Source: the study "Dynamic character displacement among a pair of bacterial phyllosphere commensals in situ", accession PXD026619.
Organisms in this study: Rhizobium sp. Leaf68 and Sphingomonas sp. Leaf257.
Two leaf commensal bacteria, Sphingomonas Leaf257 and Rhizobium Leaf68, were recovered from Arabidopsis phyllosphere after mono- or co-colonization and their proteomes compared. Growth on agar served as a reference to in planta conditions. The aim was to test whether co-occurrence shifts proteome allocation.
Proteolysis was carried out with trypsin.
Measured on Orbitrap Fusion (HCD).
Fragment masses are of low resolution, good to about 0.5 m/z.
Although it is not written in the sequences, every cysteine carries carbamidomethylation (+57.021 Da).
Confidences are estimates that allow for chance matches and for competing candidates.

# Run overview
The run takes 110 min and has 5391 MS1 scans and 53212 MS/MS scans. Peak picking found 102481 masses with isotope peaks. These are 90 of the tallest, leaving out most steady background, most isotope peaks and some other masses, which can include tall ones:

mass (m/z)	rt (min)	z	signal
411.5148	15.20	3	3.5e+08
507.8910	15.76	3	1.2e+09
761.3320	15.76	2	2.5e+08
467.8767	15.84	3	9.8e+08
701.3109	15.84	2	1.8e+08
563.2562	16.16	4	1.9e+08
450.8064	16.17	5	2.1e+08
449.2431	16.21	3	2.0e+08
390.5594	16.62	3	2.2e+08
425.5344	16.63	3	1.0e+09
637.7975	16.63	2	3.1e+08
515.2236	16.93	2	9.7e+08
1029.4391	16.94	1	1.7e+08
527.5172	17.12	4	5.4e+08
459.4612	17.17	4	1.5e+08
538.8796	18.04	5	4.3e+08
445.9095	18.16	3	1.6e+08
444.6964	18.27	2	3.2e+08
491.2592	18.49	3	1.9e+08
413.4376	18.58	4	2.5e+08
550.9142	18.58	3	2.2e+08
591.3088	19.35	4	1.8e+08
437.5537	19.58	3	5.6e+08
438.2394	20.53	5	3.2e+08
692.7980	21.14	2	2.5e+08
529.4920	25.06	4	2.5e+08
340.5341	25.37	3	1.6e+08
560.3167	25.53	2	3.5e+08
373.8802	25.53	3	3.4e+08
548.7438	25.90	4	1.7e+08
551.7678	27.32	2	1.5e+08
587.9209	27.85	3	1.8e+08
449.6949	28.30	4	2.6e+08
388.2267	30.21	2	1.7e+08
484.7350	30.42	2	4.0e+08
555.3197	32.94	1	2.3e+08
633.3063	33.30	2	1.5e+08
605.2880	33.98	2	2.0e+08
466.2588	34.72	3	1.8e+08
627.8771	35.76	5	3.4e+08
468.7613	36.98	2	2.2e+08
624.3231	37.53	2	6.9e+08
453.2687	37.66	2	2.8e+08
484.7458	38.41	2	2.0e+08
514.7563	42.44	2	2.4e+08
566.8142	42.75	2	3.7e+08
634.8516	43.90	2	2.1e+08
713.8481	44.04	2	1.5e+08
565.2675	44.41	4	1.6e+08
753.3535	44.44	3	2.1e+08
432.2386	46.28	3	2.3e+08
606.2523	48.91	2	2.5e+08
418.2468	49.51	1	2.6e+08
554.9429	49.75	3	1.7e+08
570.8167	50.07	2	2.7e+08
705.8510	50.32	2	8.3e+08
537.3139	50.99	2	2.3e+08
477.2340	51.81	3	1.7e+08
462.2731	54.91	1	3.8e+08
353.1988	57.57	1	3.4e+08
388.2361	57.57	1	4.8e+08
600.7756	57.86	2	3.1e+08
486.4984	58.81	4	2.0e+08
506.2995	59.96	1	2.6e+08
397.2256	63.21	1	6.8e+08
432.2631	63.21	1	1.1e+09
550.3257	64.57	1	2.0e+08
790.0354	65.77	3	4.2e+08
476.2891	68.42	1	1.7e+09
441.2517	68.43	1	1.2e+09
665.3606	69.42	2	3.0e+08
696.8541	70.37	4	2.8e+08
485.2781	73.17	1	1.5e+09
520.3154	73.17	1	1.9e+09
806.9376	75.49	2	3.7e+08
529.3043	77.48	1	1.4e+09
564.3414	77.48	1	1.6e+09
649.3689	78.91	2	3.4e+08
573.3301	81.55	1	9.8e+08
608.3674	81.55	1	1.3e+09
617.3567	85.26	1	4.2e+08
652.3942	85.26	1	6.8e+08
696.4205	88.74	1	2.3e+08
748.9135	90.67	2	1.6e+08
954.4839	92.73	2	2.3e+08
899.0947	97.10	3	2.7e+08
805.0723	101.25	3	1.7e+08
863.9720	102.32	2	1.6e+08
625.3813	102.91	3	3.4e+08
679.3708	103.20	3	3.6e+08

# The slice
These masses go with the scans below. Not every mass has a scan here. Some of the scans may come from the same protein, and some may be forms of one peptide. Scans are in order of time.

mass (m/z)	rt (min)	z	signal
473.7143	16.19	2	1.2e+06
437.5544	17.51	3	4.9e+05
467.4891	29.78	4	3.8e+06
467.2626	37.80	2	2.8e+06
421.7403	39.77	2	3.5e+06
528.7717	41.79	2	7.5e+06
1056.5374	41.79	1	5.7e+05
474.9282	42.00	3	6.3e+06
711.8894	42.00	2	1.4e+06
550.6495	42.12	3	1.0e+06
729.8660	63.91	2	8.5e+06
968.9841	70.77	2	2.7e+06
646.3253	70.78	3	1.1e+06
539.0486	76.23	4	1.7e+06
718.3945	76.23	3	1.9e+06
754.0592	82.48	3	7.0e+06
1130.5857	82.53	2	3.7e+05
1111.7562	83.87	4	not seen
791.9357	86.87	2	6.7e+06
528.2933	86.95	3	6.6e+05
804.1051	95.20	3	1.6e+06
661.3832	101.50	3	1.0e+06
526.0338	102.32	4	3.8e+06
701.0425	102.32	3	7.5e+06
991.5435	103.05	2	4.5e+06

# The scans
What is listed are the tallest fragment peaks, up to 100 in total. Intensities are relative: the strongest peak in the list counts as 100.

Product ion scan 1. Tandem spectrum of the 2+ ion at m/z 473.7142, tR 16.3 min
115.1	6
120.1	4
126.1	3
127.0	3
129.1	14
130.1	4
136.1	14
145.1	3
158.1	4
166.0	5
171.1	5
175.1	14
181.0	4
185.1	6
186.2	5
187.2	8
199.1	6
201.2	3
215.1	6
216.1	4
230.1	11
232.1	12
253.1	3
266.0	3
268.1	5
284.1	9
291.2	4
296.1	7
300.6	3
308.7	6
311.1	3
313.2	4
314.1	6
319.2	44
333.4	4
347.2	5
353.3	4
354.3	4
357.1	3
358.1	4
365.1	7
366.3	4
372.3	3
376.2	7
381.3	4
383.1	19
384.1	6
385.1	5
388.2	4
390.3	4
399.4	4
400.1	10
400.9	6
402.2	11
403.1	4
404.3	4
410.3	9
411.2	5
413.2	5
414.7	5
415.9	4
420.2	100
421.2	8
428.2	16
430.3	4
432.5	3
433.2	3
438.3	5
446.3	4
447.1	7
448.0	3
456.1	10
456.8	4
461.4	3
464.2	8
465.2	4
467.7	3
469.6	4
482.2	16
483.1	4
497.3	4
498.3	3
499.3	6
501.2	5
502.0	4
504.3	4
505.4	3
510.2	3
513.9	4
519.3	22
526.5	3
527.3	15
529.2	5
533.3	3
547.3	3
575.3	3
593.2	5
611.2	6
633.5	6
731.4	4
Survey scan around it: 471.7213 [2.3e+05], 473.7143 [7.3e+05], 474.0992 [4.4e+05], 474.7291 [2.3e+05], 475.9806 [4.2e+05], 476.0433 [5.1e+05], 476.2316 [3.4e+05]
Explained peaks:
| m/z | ion |
|---|---|
| 175.1 | y1 |
| 232.1 | y2 |
| 319.2 | y3 |
| 420.2 | y4 |
| 519.3 | y5 |
| 199.1 | b2 |
| 314.1 | b3 |
| 428.2 | b4 |
| 527.3 | b5 |
| 402.2 | y4-H2O |
| 181.0 | b2-H2O |
| 296.1 | b3-H2O |
| 510.2 | b5-NH3 |
| 611.2 | b6-NH3 |
| 171.1 | a2 |
| 400.1 | a4 |
| 421.2 | y4 13C |
Top hit: (pyro)-QSDNVTSGR (near certain, 99%)
Source protein: CTP synthase (pyrG, A0ABU5LPQ6, Sphingomonas sanguinis)

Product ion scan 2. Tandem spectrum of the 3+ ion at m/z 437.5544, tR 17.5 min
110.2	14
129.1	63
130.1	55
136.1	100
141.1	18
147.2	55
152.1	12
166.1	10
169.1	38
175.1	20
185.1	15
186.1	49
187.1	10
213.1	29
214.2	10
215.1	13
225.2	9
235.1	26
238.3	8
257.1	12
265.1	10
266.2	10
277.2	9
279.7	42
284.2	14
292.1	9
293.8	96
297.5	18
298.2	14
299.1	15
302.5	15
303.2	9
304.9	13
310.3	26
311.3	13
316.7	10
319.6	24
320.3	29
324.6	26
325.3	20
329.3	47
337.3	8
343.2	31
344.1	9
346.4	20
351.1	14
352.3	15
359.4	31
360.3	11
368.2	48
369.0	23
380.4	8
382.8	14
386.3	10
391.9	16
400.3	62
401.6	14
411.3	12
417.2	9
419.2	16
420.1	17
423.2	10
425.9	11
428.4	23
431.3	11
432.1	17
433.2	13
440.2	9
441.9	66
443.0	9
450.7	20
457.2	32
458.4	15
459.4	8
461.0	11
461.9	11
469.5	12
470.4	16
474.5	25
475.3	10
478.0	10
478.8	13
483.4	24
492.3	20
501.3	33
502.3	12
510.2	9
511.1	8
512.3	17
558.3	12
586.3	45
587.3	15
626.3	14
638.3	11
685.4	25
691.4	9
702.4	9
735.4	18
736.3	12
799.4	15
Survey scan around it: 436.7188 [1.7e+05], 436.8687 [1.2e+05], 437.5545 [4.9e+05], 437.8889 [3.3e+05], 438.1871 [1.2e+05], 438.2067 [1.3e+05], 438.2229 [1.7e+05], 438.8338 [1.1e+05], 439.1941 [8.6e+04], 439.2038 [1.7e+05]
Explained peaks:
| m/z | ion |
|---|---|
| 147.2 | y1 |
| 310.3 | y2 |
| 411.3 | y3 |
| 512.3 | y4 |
| 626.3 | y5 |
| 457.2 | b3 |
| 586.3 | b4 |
| 293.8 | b4++ |
| 685.4 | b5 |
| 343.2 | b5++ |
| 799.4 | b6 |
| 400.3 | b6++ |
| 501.3 | b8++ |
| 129.1 | y1-H2O |
| 440.2 | b3-NH3 |
| 441.9 | b7-H2O++ |
| 136.1 | immonium Y |
Top hit: HRYEVNTTYK (near certain, 99%)
Source protein: a variant or close relative of CTP synthase (pyrG, A0ABU5LPQ6, Sphingomonas sanguinis)

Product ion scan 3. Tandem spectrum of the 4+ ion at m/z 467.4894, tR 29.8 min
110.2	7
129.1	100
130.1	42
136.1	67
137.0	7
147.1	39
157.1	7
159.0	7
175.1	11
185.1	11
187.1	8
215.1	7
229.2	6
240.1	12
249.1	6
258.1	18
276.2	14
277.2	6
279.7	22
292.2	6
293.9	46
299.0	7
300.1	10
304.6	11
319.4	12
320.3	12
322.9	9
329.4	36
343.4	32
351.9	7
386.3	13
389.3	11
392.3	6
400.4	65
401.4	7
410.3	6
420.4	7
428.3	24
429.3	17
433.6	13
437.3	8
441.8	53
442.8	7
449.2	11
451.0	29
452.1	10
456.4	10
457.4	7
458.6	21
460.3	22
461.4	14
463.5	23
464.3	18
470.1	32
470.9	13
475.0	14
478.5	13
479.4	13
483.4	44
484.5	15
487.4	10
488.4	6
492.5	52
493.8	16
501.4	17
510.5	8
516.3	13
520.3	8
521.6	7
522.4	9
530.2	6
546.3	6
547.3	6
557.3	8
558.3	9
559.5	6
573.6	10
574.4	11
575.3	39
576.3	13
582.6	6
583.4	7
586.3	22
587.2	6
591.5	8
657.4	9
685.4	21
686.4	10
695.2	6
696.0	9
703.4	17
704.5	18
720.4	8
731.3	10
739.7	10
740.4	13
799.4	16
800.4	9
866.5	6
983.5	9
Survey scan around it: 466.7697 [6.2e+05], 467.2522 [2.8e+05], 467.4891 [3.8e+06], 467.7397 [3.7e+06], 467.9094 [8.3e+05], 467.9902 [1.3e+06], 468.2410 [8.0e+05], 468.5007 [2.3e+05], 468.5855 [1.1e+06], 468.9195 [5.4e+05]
Relative to scan 2, this peptide measures about 556.29 Da heavier. Shared peaks include scan 2's b4, b4++, b5++, b6, b6++, b8++ and y1. Shifted by that mass: scan 2's y2 to 866.5 (y7 here).
Explained peaks:
| m/z | ion |
|---|---|
| 147.1 | y1 |
| 276.2 | y2 |
| 389.3 | y3 |
| 460.3 | y4 |
| 575.3 | y5 |
| 703.4 | y6 |
| 866.5 | y7 |
| 229.2 | b3++ |
| 586.3 | b4 |
| 293.9 | b4++ |
| 343.4 | b5++ |
| 799.4 | b6 |
| 400.4 | b6++ |
| 451.0 | b7++ |
| 501.4 | b8++ |
| 704.5 | b11++ |
| 470.1 | b11+++ |
| 129.1 | y1-H2O |
| 258.1 | y2-H2O |
| 557.3 | y5-H2O |
| 441.8 | b7-H2O++ |
| 983.5 | b8-H2O |
| 657.4 | a5 |
| 558.3 | y5-NH3 or a4 |
| 685.4 | b5 or y6-H2O |
| 136.1 | immonium Y |
| 576.3 | y5 13C |
| 587.2 | b4 13C |
| 800.4 | b6 13C |
Top hit: HRYEVNTTYKDALEK (near certain, 99%)
Source protein: a variant or close relative of CTP synthase (pyrG, A0ABU5LPQ6, Sphingomonas sanguinis)

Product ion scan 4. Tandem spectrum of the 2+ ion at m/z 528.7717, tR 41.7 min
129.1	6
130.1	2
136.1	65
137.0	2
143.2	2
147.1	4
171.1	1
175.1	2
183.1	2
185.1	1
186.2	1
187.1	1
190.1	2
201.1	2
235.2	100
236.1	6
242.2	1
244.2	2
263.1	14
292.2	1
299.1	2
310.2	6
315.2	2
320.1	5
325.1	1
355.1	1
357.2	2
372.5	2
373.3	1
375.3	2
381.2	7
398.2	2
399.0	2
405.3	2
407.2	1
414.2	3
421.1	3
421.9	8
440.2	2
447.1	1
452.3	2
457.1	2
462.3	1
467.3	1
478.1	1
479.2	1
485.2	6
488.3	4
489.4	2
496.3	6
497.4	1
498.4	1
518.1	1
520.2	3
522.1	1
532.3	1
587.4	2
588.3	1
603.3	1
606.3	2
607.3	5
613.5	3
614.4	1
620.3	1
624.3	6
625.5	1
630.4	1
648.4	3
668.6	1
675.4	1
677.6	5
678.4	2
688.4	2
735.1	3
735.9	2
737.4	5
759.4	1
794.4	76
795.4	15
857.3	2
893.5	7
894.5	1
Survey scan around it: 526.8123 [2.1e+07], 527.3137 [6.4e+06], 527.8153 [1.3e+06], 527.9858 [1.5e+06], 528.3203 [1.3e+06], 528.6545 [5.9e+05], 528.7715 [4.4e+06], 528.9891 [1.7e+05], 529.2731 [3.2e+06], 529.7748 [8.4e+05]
Explained peaks:
| m/z | ion |
|---|---|
| 147.1 | y1 |
| 310.2 | y2 |
| 381.2 | y3 |
| 496.3 | y4 |
| 624.3 | y5 |
| 737.4 | y6 |
| 794.4 | y7 |
| 263.1 | b2 |
| 320.1 | b3 |
| 129.1 | y1-H2O |
| 606.3 | y5-H2O |
| 607.3 | y5-NH3 |
| 235.2 | a2 |
| 405.3 | a4 |
| 648.4 | a6 |
| 497.4 | y4 13C |
| 625.5 | y5 13C |
| 795.4 | y7 13C |
Top hit: YVGLQDAYK (near certain, 99%)
Source protein: CTP synthase (pyrG, A0ABU5LPQ6, Sphingomonas sanguinis)

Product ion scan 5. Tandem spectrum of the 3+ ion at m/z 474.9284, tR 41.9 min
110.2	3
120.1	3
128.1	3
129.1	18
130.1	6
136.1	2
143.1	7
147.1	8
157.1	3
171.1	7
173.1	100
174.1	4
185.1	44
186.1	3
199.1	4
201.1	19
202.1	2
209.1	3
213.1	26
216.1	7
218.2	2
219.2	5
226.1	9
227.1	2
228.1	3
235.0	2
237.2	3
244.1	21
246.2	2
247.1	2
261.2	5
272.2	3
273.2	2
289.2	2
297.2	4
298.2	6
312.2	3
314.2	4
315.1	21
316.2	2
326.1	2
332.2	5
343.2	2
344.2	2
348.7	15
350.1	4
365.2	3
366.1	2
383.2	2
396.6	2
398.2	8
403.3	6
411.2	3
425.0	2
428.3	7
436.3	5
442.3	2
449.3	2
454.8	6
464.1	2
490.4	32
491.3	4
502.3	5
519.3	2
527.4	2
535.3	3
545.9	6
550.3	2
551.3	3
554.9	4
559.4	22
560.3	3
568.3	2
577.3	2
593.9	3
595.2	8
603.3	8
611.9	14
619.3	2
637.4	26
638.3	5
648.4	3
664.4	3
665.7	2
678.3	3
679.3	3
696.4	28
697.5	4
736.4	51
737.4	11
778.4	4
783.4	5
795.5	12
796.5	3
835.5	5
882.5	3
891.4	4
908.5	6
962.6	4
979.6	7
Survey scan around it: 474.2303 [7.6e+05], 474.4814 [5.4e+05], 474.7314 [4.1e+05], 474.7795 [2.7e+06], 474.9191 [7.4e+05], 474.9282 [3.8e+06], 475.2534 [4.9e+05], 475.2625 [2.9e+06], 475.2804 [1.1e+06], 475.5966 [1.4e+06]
Explained peaks:
| m/z | ion |
|---|---|
| 147.1 | y1 |
| 261.2 | y2 |
| 332.2 | y3 |
| 502.3 | y5 |
| 559.4 | y6 |
| 696.4 | y7 |
| 348.7 | y7++ |
| 795.5 | y8 |
| 398.2 | y8++ |
| 908.5 | y9 |
| 454.8 | y9++ |
| 979.6 | y10 |
| 490.4 | y10++ |
| 611.9 | y12++ |
| 201.1 | b2 |
| 315.1 | b3 |
| 129.1 | y1-H2O |
| 244.1 | y2-NH3 |
| 297.2 | b3-H2O |
| 173.1 | a2 |
| 560.3 | y6 13C |
| 697.5 | y7 13C |
| 796.5 | y8 13C |
Top hit: SLNEALVHGGIANK (near certain, 99%)
Source protein: CTP synthase (pyrG, A0ABU5LPQ6, Sphingomonas sanguinis)

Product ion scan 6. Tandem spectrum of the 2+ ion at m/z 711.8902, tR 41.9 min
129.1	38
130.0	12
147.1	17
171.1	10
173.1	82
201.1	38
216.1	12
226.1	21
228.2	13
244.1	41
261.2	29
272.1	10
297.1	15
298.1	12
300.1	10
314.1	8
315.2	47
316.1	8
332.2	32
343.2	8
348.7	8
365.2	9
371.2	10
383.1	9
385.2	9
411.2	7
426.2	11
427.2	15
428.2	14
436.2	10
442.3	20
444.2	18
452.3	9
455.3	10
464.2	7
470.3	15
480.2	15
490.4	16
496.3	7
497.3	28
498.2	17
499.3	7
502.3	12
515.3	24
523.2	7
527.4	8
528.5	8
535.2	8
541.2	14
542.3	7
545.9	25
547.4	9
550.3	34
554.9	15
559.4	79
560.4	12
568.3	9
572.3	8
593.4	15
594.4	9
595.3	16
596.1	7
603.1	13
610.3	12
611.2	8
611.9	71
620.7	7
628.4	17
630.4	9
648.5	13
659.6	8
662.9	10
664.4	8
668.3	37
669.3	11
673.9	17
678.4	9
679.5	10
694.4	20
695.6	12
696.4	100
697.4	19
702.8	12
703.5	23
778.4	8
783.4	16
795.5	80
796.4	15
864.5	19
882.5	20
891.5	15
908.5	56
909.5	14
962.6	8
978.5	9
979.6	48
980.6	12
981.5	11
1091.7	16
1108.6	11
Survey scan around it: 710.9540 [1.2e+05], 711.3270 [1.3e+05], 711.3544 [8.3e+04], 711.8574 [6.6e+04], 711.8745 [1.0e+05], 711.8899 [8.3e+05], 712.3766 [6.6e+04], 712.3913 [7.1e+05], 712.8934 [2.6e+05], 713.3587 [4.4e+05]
Same neutral mass as scan 5, in a different charge state and at about the same time. Shared peaks include that scan's y5, y6, y7, y7++, y8, y9, y10 and y12++.
Explained peaks:
| m/z | ion |
|---|---|
| 147.1 | y1 |
| 261.2 | y2 |
| 332.2 | y3 |
| 502.3 | y5 |
| 559.4 | y6 |
| 696.4 | y7 |
| 348.7 | y7++ |
| 795.5 | y8 |
| 908.5 | y9 |
| 979.6 | y10 |
| 1108.6 | y11 |
| 554.9 | y11++ |
| 611.9 | y12++ |
| 668.3 | y13++ |
| 201.1 | b2 |
| 315.2 | b3 |
| 444.2 | b4 |
| 515.3 | b5 |
| 628.4 | b6 |
| 864.5 | b8 |
| 978.5 | b10 |
| 129.1 | y1-H2O |
| 244.1 | y2-NH3 |
| 314.1 | y3-H2O |
| 778.4 | y8-NH3 |
| 891.5 | y9-NH3 |
| 962.6 | y10-NH3 |
| 297.1 | b3-H2O |
| 426.2 | b4-H2O |
| 427.2 | b4-NH3 |
| 497.3 | b5-H2O |
| 610.3 | b6-H2O |
| 173.1 | a2 |
| 560.4 | y6 13C |
| 697.4 | y7 13C |
| 796.4 | y8 13C |
| 909.5 | y9 13C |
| 980.6 | y10 13C |
Top hit: SLNEALVHGGIANK (near certain, 99%)
Source protein: CTP synthase (pyrG, A0ABU5LPQ6, Sphingomonas sanguinis)

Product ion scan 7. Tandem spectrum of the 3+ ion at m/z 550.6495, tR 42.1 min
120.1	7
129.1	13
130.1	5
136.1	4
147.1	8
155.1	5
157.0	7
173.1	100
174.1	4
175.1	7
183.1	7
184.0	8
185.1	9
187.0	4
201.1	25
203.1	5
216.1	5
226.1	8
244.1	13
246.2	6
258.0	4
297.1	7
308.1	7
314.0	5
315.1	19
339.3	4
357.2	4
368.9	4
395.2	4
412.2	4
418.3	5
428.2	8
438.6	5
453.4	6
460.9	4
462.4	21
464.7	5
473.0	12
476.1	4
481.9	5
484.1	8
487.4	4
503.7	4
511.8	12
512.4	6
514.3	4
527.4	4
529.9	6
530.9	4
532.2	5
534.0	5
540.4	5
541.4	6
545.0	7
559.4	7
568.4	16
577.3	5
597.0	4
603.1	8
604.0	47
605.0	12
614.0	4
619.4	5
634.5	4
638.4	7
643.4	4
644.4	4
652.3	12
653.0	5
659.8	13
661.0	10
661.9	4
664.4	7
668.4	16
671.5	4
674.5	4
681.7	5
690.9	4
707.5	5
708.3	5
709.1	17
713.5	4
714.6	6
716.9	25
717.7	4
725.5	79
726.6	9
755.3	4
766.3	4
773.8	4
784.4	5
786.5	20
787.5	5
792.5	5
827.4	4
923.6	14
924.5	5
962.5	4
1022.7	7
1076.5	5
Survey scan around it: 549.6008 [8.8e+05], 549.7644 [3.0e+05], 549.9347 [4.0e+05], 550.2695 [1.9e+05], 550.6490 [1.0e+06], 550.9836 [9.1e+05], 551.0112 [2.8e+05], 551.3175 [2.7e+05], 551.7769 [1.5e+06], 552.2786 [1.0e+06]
Against scan 6, this peptide measures about 227.16 Da heavier. Shared peaks include that scan's b2, b3 and y1. Moved by the same mass, divided by the ion's charge: scan 6's y3 to 559.4 (y5 here), y6 to 786.5 (y8 here), y7 to 923.6 (y9 here), y7++ to 462.4 (y9++ here), y8 to 1022.7 (y10 here).
Explained peaks:
| m/z | ion |
|---|---|
| 147.1 | y1 |
| 246.2 | y2 |
| 559.4 | y5 |
| 786.5 | y8 |
| 923.6 | y9 |
| 462.4 | y9++ |
| 1022.7 | y10 |
| 511.8 | y10++ |
| 568.4 | y11++ |
| 604.0 | y12++ |
| 668.4 | y13++ |
| 725.5 | y14++ |
| 484.1 | y14+++ |
| 201.1 | b2 |
| 315.1 | b3 |
| 129.1 | y1-H2O |
| 173.1 | a2 |
| 716.9 | y14-NH3++ or y14-H2O++ |
| 787.5 | y8 13C |
| 924.5 | y9 13C |
Top hit: SLNEALVHGGIANKVK (near certain, 99%)
Source protein: CTP synthase (pyrG, A0ABU5LPQ6, Sphingomonas sanguinis)

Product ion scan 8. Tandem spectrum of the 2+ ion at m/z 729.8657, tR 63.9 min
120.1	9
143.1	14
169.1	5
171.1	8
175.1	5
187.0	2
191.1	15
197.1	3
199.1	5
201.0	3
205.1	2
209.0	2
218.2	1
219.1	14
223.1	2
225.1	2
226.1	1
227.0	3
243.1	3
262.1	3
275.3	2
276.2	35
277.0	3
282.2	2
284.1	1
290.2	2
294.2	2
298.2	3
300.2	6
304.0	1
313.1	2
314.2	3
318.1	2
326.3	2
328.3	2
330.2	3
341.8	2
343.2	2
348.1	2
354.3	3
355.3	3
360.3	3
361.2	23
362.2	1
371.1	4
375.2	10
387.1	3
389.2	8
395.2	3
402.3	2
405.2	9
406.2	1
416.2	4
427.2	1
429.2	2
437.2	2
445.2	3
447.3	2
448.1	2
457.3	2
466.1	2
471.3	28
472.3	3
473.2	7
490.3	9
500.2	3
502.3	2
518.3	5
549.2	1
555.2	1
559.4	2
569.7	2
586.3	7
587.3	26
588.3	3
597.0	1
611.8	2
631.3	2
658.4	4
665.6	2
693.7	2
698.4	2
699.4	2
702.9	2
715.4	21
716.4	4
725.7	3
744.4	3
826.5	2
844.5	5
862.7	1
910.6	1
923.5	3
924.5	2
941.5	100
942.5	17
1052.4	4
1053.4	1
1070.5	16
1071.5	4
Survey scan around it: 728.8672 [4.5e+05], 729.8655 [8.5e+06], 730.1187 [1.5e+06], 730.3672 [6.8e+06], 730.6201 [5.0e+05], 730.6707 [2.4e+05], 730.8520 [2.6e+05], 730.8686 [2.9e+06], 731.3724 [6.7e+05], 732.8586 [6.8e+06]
Explained peaks:
| m/z | ion |
|---|---|
| 175.1 | y1 |
| 262.1 | y2 |
| 375.2 | y3 |
| 490.3 | y4 |
| 587.3 | y5 |
| 658.4 | y6 |
| 715.4 | y7 |
| 941.5 | y9 |
| 471.3 | y9++ |
| 1070.5 | y10 |
| 219.1 | b2 |
| 276.2 | b3 |
| 389.2 | b4 |
| 518.3 | b5 |
| 744.4 | b7 |
| 473.2 | y4-NH3 |
| 698.4 | y7-NH3 |
| 923.5 | y9-H2O |
| 500.2 | b5-H2O |
| 191.1 | a2 |
| 361.2 | a4 |
| 120.1 | immonium F |
| 588.3 | y5 13C |
| 942.5 | y9 13C |
| 1071.5 | y10 13C |
Top hit: AFGIEPEGAPDLSR (near certain, 99%)
Source protein: CTP synthase (pyrG, A0ABU5LPQ6, Sphingomonas sanguinis)

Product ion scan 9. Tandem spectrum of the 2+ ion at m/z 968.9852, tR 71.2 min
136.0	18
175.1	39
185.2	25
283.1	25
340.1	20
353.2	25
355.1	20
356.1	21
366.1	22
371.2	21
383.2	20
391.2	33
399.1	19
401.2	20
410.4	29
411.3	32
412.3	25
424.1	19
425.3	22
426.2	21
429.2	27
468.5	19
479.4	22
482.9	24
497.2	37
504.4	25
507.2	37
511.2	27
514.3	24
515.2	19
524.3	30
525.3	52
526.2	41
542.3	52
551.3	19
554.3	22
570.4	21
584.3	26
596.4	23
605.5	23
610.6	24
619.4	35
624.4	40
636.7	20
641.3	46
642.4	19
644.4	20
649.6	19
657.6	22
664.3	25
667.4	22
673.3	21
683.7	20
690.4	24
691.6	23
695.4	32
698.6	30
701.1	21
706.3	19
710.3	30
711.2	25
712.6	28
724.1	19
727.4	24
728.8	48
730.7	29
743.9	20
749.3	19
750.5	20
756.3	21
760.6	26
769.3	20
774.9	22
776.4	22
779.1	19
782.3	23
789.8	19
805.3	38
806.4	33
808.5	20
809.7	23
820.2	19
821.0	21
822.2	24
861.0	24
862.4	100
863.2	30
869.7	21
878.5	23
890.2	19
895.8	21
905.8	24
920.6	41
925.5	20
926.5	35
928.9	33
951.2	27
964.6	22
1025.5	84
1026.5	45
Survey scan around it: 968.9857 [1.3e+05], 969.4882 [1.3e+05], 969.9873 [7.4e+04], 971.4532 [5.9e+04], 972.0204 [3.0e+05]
Explained peaks:
| m/z | ion |
|---|---|
| 175.1 | y1 |
| 391.2 | y3 |
| 504.4 | y4 |
| 619.4 | y5 |
| 805.3 | y7 |
| 862.4 | y8 |
| 1025.5 | y9 |
| 185.2 | b2 |
| 356.1 | b4 |
| 542.3 | b6 |
| 641.3 | b7 |
| 425.3 | b5-H2O |
| 524.3 | b6-H2O |
| 525.3 | b6-NH3 |
| 624.4 | b7-NH3 |
| 695.4 | b8-NH3 |
| 514.3 | a6 |
| 136.0 | immonium Y |
| 642.4 | b7 13C |
| 863.2 | y8 13C |
| 1026.5 | y9 13C |
Top hit: LAGNSVVASIYGGEDISER (near certain, 99%)
Source protein: CTP synthase (pyrG, A0ABU5LPQ6, Sphingomonas sanguinis)

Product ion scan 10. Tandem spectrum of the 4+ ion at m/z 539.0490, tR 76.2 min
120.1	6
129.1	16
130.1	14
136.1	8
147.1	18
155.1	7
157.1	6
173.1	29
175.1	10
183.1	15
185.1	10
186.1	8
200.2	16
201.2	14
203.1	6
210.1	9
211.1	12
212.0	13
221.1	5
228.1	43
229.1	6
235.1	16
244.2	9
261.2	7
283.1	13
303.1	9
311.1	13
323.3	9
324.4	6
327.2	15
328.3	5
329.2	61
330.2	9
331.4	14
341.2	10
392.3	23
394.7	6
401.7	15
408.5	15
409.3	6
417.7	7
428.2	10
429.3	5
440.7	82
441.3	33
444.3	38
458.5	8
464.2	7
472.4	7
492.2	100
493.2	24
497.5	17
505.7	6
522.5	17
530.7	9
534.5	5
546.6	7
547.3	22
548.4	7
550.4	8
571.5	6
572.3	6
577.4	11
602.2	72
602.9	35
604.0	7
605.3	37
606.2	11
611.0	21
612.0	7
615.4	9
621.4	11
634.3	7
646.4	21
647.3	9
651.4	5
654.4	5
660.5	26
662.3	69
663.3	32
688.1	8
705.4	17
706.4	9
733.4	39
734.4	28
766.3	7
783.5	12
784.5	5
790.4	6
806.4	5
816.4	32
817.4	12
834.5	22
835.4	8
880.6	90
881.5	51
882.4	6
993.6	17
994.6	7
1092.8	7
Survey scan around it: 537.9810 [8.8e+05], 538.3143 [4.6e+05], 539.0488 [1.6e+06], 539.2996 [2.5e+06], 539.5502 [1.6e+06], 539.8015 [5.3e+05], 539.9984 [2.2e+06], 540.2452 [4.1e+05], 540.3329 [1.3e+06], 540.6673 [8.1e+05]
Explained peaks:
| m/z | ion |
|---|---|
| 147.1 | y1 |
| 547.3 | y5 |
| 646.4 | y6 |
| 783.5 | y7 |
| 392.3 | y7++ |
| 880.6 | y8 |
| 993.6 | y9 |
| 1092.8 | y10 |
| 611.0 | y11++ |
| 660.5 | y12++ |
| 329.2 | b3 |
| 492.2 | b4 |
| 605.3 | b5 |
| 303.1 | b5++ |
| 662.3 | b6 |
| 733.4 | b7 |
| 834.5 | b8 |
| 417.7 | b8++ |
| 311.1 | b3-H2O |
| 816.4 | b8-H2O |
| 522.5 | b10-H2O++ |
| 464.2 | a4 |
| 577.4 | a5 |
| 634.3 | a6 |
| 705.4 | a7 |
| 806.4 | a8 |
| 129.1 | a1 or y1-H2O |
| 440.7 | y12+++ or y8++ |
| 136.1 | immonium Y |
| 493.2 | b4 13C |
| 548.4 | y5 13C |
| 606.2 | b5 13C |
| 647.3 | y6 13C |
| 663.3 | b6 13C |
| 784.5 | y7 13C |
| 835.4 | b8 13C |
| 881.5 | y8 13C |
| 994.6 | y9 13C |
Top hit: RGDYLGATVQVIPHVTDAIK (near certain, 99%)
Source protein: CTP synthase (pyrG, A0ABU5LPQ6, Sphingomonas sanguinis)

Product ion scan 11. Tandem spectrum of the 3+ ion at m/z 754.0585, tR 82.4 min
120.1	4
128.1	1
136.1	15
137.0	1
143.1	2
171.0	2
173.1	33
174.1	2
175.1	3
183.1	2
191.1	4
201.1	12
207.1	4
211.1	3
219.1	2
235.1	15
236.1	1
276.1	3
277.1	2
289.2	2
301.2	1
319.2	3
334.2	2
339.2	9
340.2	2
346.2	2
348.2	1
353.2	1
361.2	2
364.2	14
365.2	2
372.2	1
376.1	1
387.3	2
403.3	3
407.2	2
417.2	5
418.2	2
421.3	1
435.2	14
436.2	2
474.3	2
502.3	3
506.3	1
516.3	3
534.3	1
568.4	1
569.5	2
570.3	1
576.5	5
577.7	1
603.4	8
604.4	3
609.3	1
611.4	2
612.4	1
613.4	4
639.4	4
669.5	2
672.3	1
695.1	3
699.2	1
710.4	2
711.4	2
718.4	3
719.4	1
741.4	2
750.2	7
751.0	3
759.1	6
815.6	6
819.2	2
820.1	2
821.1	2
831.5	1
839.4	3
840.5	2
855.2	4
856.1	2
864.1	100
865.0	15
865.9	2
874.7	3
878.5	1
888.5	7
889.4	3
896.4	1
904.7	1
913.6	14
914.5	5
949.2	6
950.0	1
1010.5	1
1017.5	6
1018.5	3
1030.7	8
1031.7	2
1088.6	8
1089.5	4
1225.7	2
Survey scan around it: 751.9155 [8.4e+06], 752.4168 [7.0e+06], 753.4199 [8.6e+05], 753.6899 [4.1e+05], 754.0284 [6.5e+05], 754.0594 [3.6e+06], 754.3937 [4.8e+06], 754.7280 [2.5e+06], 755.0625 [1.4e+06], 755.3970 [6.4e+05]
Explained peaks:
| m/z | ion |
|---|---|
| 175.1 | y1 |
| 603.4 | y5 |
| 718.4 | y6 |
| 888.5 | y8 |
| 1088.6 | y10 |
| 695.1 | y12++ |
| 759.1 | y13++ |
| 815.6 | y14++ |
| 864.1 | y15++ |
| 913.6 | y16++ |
| 949.2 | y17++ |
| 1030.7 | y18++ |
| 201.1 | b2 |
| 364.2 | b3 |
| 435.2 | b4 |
| 183.1 | b2-H2O |
| 346.2 | b3-H2O |
| 417.2 | b4-H2O |
| 173.1 | a2 |
| 136.1 | immonium Y |
| 365.2 | b3 13C |
| 418.2 | b4-H2O 13C |
| 436.2 | b4 13C |
| 604.4 | y5 13C |
| 719.4 | y6 13C |
| 889.4 | y8 13C |
| 1089.5 | y10 13C |
Top hit: SIYAVPLQYHAEGLDSEVLR (near certain, 99%)
Source protein: CTP synthase (pyrG, A0ABU5LPQ6, Sphingomonas sanguinis)

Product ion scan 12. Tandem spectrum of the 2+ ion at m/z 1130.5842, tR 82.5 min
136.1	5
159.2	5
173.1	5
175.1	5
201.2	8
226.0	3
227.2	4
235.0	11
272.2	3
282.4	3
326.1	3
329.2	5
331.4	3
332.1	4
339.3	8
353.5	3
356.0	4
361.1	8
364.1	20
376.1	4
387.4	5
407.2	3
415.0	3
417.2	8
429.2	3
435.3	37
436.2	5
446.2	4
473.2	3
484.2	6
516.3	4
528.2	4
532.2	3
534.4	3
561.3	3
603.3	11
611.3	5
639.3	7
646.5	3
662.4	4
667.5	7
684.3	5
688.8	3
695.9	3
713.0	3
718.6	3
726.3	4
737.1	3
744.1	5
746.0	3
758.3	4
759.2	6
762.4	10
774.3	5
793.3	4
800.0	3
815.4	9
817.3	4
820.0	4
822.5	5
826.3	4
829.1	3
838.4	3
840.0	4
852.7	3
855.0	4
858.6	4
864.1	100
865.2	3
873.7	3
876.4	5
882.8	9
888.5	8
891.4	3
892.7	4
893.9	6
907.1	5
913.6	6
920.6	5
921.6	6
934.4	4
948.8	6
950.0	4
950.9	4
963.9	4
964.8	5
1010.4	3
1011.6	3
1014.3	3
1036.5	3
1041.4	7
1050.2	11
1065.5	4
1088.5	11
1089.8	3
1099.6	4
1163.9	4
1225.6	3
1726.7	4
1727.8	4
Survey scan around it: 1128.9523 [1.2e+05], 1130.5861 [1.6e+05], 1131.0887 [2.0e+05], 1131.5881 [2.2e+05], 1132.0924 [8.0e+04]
The same neutral mass as scan 11, at another charge and at about the same time. Recurring here: scan 11's b3, b4, y1, y5, y8, y10, y14++ and y15++.
Explained peaks:
| m/z | ion |
|---|---|
| 175.1 | y1 |
| 387.4 | y3 |
| 603.3 | y5 |
| 888.5 | y8 |
| 1088.5 | y10 |
| 815.4 | y14++ |
| 864.1 | y15++ |
| 201.2 | b2 |
| 364.1 | b3 |
| 435.3 | b4 |
| 534.4 | b5 |
| 417.2 | b4-H2O |
| 726.3 | b7-H2O |
| 173.1 | a2 |
| 407.2 | a4 |
| 136.1 | immonium Y |
| 436.2 | b4 13C |
Top hit: SIYAVPLQYHAEGLDSEVLR (near certain, 99%)
Source protein: CTP synthase (pyrG, A0ABU5LPQ6, Sphingomonas sanguinis)

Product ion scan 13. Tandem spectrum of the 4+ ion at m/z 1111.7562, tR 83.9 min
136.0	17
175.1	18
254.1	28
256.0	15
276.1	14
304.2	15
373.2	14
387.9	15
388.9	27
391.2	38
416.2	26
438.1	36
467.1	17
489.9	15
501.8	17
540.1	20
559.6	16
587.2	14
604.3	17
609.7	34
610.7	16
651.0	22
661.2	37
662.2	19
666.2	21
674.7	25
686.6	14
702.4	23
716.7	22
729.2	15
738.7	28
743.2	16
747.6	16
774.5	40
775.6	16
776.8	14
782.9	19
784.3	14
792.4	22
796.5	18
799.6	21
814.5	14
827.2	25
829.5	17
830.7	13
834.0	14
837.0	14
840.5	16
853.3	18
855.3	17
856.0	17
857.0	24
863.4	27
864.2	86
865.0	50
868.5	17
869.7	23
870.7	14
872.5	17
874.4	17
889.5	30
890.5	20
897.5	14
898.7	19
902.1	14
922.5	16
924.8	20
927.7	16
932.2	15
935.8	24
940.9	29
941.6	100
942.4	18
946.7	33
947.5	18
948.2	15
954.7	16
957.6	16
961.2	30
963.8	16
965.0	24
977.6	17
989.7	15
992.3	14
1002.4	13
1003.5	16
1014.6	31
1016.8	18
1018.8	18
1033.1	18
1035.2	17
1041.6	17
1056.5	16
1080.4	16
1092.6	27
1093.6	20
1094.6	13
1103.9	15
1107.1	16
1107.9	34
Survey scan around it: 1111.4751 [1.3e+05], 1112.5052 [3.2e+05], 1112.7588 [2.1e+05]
Explained peaks:
| m/z | ion |
|---|---|
| 175.1 | y1 |
| 304.2 | y2 |
| 467.1 | y3 |
| 604.3 | y4 |
| 661.2 | y5 |
| 774.5 | y6 |
| 889.5 | y7 |
| 1002.4 | y8 |
| 276.1 | b2 |
| 391.2 | b3 |
| 1092.6 | b9 |
| 373.2 | b3-H2O |
| 977.6 | b8 or b17++ |
| 136.0 | immonium Y |
| 662.2 | y5 13C |
| 775.6 | y6 13C |
| 890.5 | y7 13C |
| 1093.6 | b9 13C |
Top hit: KFDPYLNVDPGTMSPYQHGEVYVTDDGAETDLDLGHYER (near certain, 99%)
Source protein: CTP synthase (pyrG, A0ABU5LPQ6, Sphingomonas sanguinis)

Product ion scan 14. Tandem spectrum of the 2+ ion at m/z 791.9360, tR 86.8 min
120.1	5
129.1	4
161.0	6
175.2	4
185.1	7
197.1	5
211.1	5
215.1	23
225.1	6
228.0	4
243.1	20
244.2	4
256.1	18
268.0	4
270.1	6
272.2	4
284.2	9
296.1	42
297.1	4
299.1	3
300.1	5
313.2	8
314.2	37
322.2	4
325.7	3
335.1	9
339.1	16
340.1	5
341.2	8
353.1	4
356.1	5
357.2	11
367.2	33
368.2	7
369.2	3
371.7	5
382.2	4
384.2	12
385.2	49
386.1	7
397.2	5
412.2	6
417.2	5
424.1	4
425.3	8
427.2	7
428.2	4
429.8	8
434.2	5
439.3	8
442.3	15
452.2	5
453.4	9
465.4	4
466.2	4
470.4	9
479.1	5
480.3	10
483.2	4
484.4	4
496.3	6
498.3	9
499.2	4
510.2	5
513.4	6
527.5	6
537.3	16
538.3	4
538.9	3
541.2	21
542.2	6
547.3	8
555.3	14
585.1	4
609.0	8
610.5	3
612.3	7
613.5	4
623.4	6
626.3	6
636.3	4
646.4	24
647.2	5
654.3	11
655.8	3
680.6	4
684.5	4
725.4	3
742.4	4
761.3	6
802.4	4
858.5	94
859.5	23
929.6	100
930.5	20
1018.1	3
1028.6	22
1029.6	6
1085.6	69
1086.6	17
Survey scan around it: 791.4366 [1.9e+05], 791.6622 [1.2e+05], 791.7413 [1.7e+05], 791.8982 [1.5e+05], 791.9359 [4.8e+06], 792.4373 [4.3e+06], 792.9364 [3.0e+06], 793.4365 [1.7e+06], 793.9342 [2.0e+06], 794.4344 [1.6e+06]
Explained peaks:
| m/z | ion |
|---|---|
| 175.2 | y1 |
| 335.1 | y2 |
| 434.2 | y3 |
| 547.3 | y4 |
| 646.4 | y5 |
| 858.5 | y7 |
| 929.6 | y8 |
| 1028.6 | y9 |
| 1085.6 | y10 |
| 243.1 | b2 |
| 314.2 | b3 |
| 385.2 | b4 |
| 498.3 | b5 |
| 555.3 | b6 |
| 654.3 | b7 |
| 725.4 | b8 |
| 417.2 | y3-NH3 |
| 225.1 | b2-H2O |
| 296.1 | b3-H2O |
| 367.2 | b4-H2O |
| 480.3 | b5-H2O |
| 537.3 | b6-H2O |
| 636.3 | b7-H2O |
| 215.1 | a2 |
| 357.2 | a4 |
| 470.4 | a5 |
| 368.2 | b4-H2O 13C |
| 386.1 | b4 13C |
| 499.2 | b5 13C |
| 538.3 | b6-H2O 13C |
| 647.2 | y5 13C |
| 859.5 | y7 13C |
| 930.5 | y8 13C |
| 1029.6 | y9 13C |
| 1086.6 | y10 13C |
Top hit: EIAALGVAPDVLVCR (near certain, 99%)
Source protein: CTP synthase (pyrG, A0ABU5LPQ6, Sphingomonas sanguinis)

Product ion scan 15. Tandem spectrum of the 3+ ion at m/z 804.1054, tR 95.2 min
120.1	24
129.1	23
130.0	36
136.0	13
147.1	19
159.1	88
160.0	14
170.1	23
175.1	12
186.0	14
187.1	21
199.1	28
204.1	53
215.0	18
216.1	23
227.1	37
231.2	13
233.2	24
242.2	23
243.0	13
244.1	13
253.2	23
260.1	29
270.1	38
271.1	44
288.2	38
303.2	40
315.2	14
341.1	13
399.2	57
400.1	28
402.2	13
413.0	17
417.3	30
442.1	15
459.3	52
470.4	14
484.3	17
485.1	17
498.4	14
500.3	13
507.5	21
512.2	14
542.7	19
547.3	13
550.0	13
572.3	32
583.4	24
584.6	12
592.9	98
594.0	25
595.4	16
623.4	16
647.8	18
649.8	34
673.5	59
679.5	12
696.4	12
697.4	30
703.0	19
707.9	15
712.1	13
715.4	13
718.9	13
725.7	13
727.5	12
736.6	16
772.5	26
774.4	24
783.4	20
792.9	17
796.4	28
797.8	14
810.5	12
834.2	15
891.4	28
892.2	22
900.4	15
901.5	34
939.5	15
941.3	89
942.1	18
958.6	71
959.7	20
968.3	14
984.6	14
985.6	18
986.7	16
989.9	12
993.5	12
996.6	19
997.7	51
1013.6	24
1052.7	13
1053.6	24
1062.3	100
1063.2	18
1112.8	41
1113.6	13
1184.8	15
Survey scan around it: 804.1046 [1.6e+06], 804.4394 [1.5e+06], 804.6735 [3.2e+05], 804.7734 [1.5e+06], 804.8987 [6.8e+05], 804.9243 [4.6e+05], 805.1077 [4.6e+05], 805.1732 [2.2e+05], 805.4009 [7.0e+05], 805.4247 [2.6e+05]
Explained peaks:
| m/z | ion |
|---|---|
| 147.1 | y1 |
| 204.1 | y2 |
| 303.2 | y3 |
| 402.2 | y4 |
| 459.3 | y5 |
| 572.3 | y6 |
| 673.5 | y7 |
| 772.5 | y8 |
| 901.5 | y9 |
| 958.6 | y10 |
| 1184.8 | y12 |
| 592.9 | y12++ |
| 649.8 | y13++ |
| 834.2 | y16++ |
| 891.4 | y17++ |
| 941.3 | y18++ |
| 997.7 | y19++ |
| 1062.3 | y20++ |
| 288.2 | b2 |
| 417.3 | b3 |
| 900.4 | b7 |
| 1013.6 | b8 |
| 507.5 | b8++ |
| 270.1 | b2-H2O |
| 399.2 | b3-H2O |
| 512.2 | b4-H2O |
| 260.1 | a2 |
| 1112.8 | y21++ or b9 |
| 159.1 | immonium W |
| 959.7 | y10 13C |
Top hit: WTEIVDRLVNPEGEVTIGVVGK (near certain, 99%)
Source protein: CTP synthase (pyrG, A0ABU5LPQ6, Sphingomonas sanguinis)

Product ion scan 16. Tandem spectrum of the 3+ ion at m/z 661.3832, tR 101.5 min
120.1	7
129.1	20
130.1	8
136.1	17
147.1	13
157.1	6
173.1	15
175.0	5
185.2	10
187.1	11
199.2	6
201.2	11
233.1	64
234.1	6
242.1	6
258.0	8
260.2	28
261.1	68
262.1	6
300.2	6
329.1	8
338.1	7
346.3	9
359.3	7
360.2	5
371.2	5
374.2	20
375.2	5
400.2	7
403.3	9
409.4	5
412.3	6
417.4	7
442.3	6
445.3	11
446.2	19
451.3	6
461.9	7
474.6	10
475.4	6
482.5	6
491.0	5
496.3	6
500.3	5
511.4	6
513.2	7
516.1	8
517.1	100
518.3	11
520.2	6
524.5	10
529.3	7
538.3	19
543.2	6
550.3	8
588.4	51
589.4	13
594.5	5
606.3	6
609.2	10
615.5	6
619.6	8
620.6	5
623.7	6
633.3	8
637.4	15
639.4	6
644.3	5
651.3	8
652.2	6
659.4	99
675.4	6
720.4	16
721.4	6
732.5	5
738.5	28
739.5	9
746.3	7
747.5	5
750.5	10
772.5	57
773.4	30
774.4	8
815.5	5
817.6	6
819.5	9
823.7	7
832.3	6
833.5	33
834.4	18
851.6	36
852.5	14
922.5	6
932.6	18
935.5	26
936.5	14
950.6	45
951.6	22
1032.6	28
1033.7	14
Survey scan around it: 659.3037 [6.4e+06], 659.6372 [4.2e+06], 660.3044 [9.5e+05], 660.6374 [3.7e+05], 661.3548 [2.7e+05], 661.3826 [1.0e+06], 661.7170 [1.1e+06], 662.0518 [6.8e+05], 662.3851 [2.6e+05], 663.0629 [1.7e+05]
Explained peaks:
| m/z | ion |
|---|---|
| 147.1 | y1 |
| 260.2 | y2 |
| 446.2 | y4 |
| 588.4 | y6 |
| 659.4 | y7 |
| 772.5 | y8 |
| 935.5 | y9 |
| 1032.6 | y10 |
| 517.1 | y10++ |
| 201.2 | b2 |
| 538.3 | b5 |
| 637.4 | b6 |
| 738.5 | b7 |
| 851.6 | b8 |
| 950.6 | b9 |
| 524.5 | b10++ |
| 129.1 | y1-H2O |
| 500.3 | y5-NH3 |
| 720.4 | b7-H2O |
| 833.5 | b8-H2O |
| 932.6 | b9-H2O |
| 173.1 | a2 |
| 136.1 | immonium Y |
| 589.4 | y6 13C |
| 721.4 | b7-H2O 13C |
| 739.5 | b7 13C |
| 773.4 | y8 13C |
| 834.4 | b8-H2O 13C |
| 852.5 | b8 13C |
| 936.5 | y9 13C |
| 951.6 | b9 13C |
| 1033.7 | y10 13C |
Top hit: SISIHVTLVPYIAAAGELK (near certain, 99%)
Source protein: CTP synthase (pyrG, A0ABU5LPQ6, Sphingomonas sanguinis)

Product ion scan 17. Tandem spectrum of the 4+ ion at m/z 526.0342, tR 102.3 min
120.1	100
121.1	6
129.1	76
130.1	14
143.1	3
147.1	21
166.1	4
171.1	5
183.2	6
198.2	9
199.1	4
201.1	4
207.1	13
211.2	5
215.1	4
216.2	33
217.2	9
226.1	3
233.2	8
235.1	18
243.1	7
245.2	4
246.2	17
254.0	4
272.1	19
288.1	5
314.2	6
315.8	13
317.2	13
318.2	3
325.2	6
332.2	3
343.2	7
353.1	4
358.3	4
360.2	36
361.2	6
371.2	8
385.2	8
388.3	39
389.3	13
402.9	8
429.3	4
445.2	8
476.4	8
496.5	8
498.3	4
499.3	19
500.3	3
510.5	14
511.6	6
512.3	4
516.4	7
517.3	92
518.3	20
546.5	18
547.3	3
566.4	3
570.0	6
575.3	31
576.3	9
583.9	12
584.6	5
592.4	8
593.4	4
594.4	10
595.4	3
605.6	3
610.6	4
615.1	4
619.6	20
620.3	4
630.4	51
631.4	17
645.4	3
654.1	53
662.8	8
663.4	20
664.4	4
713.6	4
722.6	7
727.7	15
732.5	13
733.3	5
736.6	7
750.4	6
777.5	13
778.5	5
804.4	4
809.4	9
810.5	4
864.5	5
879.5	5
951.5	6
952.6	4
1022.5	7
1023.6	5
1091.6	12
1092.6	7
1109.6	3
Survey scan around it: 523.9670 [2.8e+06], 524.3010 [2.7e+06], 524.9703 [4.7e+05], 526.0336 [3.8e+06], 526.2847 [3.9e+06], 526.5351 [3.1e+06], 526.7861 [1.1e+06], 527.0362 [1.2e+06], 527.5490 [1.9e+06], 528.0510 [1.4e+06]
Explained peaks:
| m/z | ion |
|---|---|
| 147.1 | y1 |
| 246.2 | y2 |
| 317.2 | y3 |
| 388.3 | y4 |
| 517.3 | y5 |
| 630.4 | y6 |
| 315.8 | y6++ |
| 777.5 | y7 |
| 864.5 | y8 |
| 216.2 | b2 |
| 575.3 | b5 |
| 809.4 | b7 |
| 510.5 | b9++ |
| 583.9 | b10++ |
| 662.8 | b12++ |
| 736.6 | b13++ |
| 129.1 | y1-H2O |
| 499.3 | y5-H2O |
| 198.2 | b2-H2O |
| 654.1 | b12-H2O++ |
| 619.6 | b11++ or b17+++ |
| 120.1 | immonium F |
| 389.3 | y4 13C |
| 518.3 | y5 13C |
| 576.3 | b5 13C |
| 631.4 | y6 13C |
| 778.5 | y7 13C |
| 810.5 | b7 13C |
Top hit: SKPFDPHPLFASFIEAAVK (near certain, 99%)
Source protein: CTP synthase (pyrG, A0ABU5LPQ6, Sphingomonas sanguinis)

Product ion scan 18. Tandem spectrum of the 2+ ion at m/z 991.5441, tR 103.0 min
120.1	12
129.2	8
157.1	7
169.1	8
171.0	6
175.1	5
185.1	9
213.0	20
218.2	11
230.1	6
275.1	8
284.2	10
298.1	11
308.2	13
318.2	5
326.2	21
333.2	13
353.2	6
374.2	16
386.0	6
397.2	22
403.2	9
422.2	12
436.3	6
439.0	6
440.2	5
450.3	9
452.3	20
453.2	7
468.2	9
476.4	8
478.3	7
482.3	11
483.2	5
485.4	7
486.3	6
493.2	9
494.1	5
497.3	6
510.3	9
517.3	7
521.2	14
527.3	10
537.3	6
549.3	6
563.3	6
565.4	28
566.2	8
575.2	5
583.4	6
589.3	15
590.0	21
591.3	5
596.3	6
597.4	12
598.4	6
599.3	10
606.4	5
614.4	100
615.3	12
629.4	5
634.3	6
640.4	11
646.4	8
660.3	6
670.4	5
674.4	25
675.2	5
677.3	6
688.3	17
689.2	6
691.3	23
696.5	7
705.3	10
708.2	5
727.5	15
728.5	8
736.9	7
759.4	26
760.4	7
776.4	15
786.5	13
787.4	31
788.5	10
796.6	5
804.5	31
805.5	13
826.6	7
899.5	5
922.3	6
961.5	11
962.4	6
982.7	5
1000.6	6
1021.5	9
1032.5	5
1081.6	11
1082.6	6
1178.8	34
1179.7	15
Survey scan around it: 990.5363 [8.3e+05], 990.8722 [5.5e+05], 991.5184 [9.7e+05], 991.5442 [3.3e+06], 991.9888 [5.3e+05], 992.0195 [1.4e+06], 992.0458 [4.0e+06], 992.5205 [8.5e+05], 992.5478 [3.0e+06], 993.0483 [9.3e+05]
Explained peaks:
| m/z | ion |
|---|---|
| 218.2 | y2 |
| 333.2 | y3 |
| 517.3 | y5 |
| 614.4 | y6 |
| 727.5 | y7 |
| 826.6 | y8 |
| 1081.6 | y11 |
| 1178.8 | y12 |
| 590.0 | y12++ |
| 696.5 | y14++ |
| 171.0 | b2 |
| 284.2 | b3 |
| 591.3 | b5 |
| 705.3 | b6 |
| 804.5 | b7 |
| 129.2 | y1-H2O |
| 596.3 | y6-H2O |
| 597.4 | y6-NH3 |
| 688.3 | b6-NH3 |
| 786.5 | b7-H2O |
| 787.4 | b7-NH3 |
| 403.2 | a4 |
| 563.3 | a5 |
| 677.3 | a6 |
| 776.4 | a7 or y15++ |
| 982.7 | prec-H2O++ |
| 120.1 | immonium F |
| 598.4 | y6-NH3 13C |
| 615.3 | y6 13C |
| 689.2 | b6-NH3 13C |
| 728.5 | y7 13C |
| 788.5 | b7-NH3 13C |
| 805.5 | b7 13C |
| 1082.6 | y11 13C |
| 1179.7 | y12 13C |
Top hit: IGLFCNVPPSAVIPALDAK (near certain, 99%)
Source protein: CTP synthase (pyrG, A0ABU5LPQ6, Sphingomonas sanguinis)

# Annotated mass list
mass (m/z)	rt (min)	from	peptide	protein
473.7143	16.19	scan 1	(pyro)-QSDNVTSGR	pyrG
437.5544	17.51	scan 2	HRYEVNTTYK	a variant or close relative of pyrG
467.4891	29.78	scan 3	HRYEVNTTYKDALEK	a variant or close relative of pyrG
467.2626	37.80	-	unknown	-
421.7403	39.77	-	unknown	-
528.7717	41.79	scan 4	YVGLQDAYK	pyrG
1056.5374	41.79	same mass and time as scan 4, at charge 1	YVGLQDAYK	pyrG
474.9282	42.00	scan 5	SLNEALVHGGIANK	pyrG
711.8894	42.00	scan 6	SLNEALVHGGIANK	pyrG
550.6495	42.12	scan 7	SLNEALVHGGIANKVK	pyrG
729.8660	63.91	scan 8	AFGIEPEGAPDLSR	pyrG
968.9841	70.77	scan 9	LAGNSVVASIYGGEDISER	pyrG
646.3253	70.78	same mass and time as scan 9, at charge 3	LAGNSVVASIYGGEDISER	pyrG
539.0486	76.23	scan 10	RGDYLGATVQVIPHVTDAIK	pyrG
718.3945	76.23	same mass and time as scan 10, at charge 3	RGDYLGATVQVIPHVTDAIK	pyrG
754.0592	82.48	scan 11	SIYAVPLQYHAEGLDSEVLR	pyrG
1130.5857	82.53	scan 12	SIYAVPLQYHAEGLDSEVLR	pyrG
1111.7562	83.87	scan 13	KFDPYLNVDPGTMSPYQHGEVYVTDDGAETDLDLGHYER	pyrG
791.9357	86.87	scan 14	EIAALGVAPDVLVCR	pyrG
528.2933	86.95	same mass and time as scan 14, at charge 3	EIAALGVAPDVLVCR	pyrG
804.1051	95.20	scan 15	WTEIVDRLVNPEGEVTIGVVGK	pyrG
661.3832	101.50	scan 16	SISIHVTLVPYIAAAGELK	pyrG
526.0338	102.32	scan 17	SKPFDPHPLFASFIEAAVK	pyrG
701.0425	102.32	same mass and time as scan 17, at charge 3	SKPFDPHPLFASFIEAAVK	pyrG
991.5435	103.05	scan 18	IGLFCNVPPSAVIPALDAK	pyrG

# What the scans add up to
- Scans 1, 2, 3, 4, 5, 6, 7, 8, 9, 10, 11, 12, 13, 14, 15, 16, 17 and 18: 16 peptides of CTP synthase (pyrG, A0ABU5LPQ6, Sphingomonas sanguinis) or of its close relatives.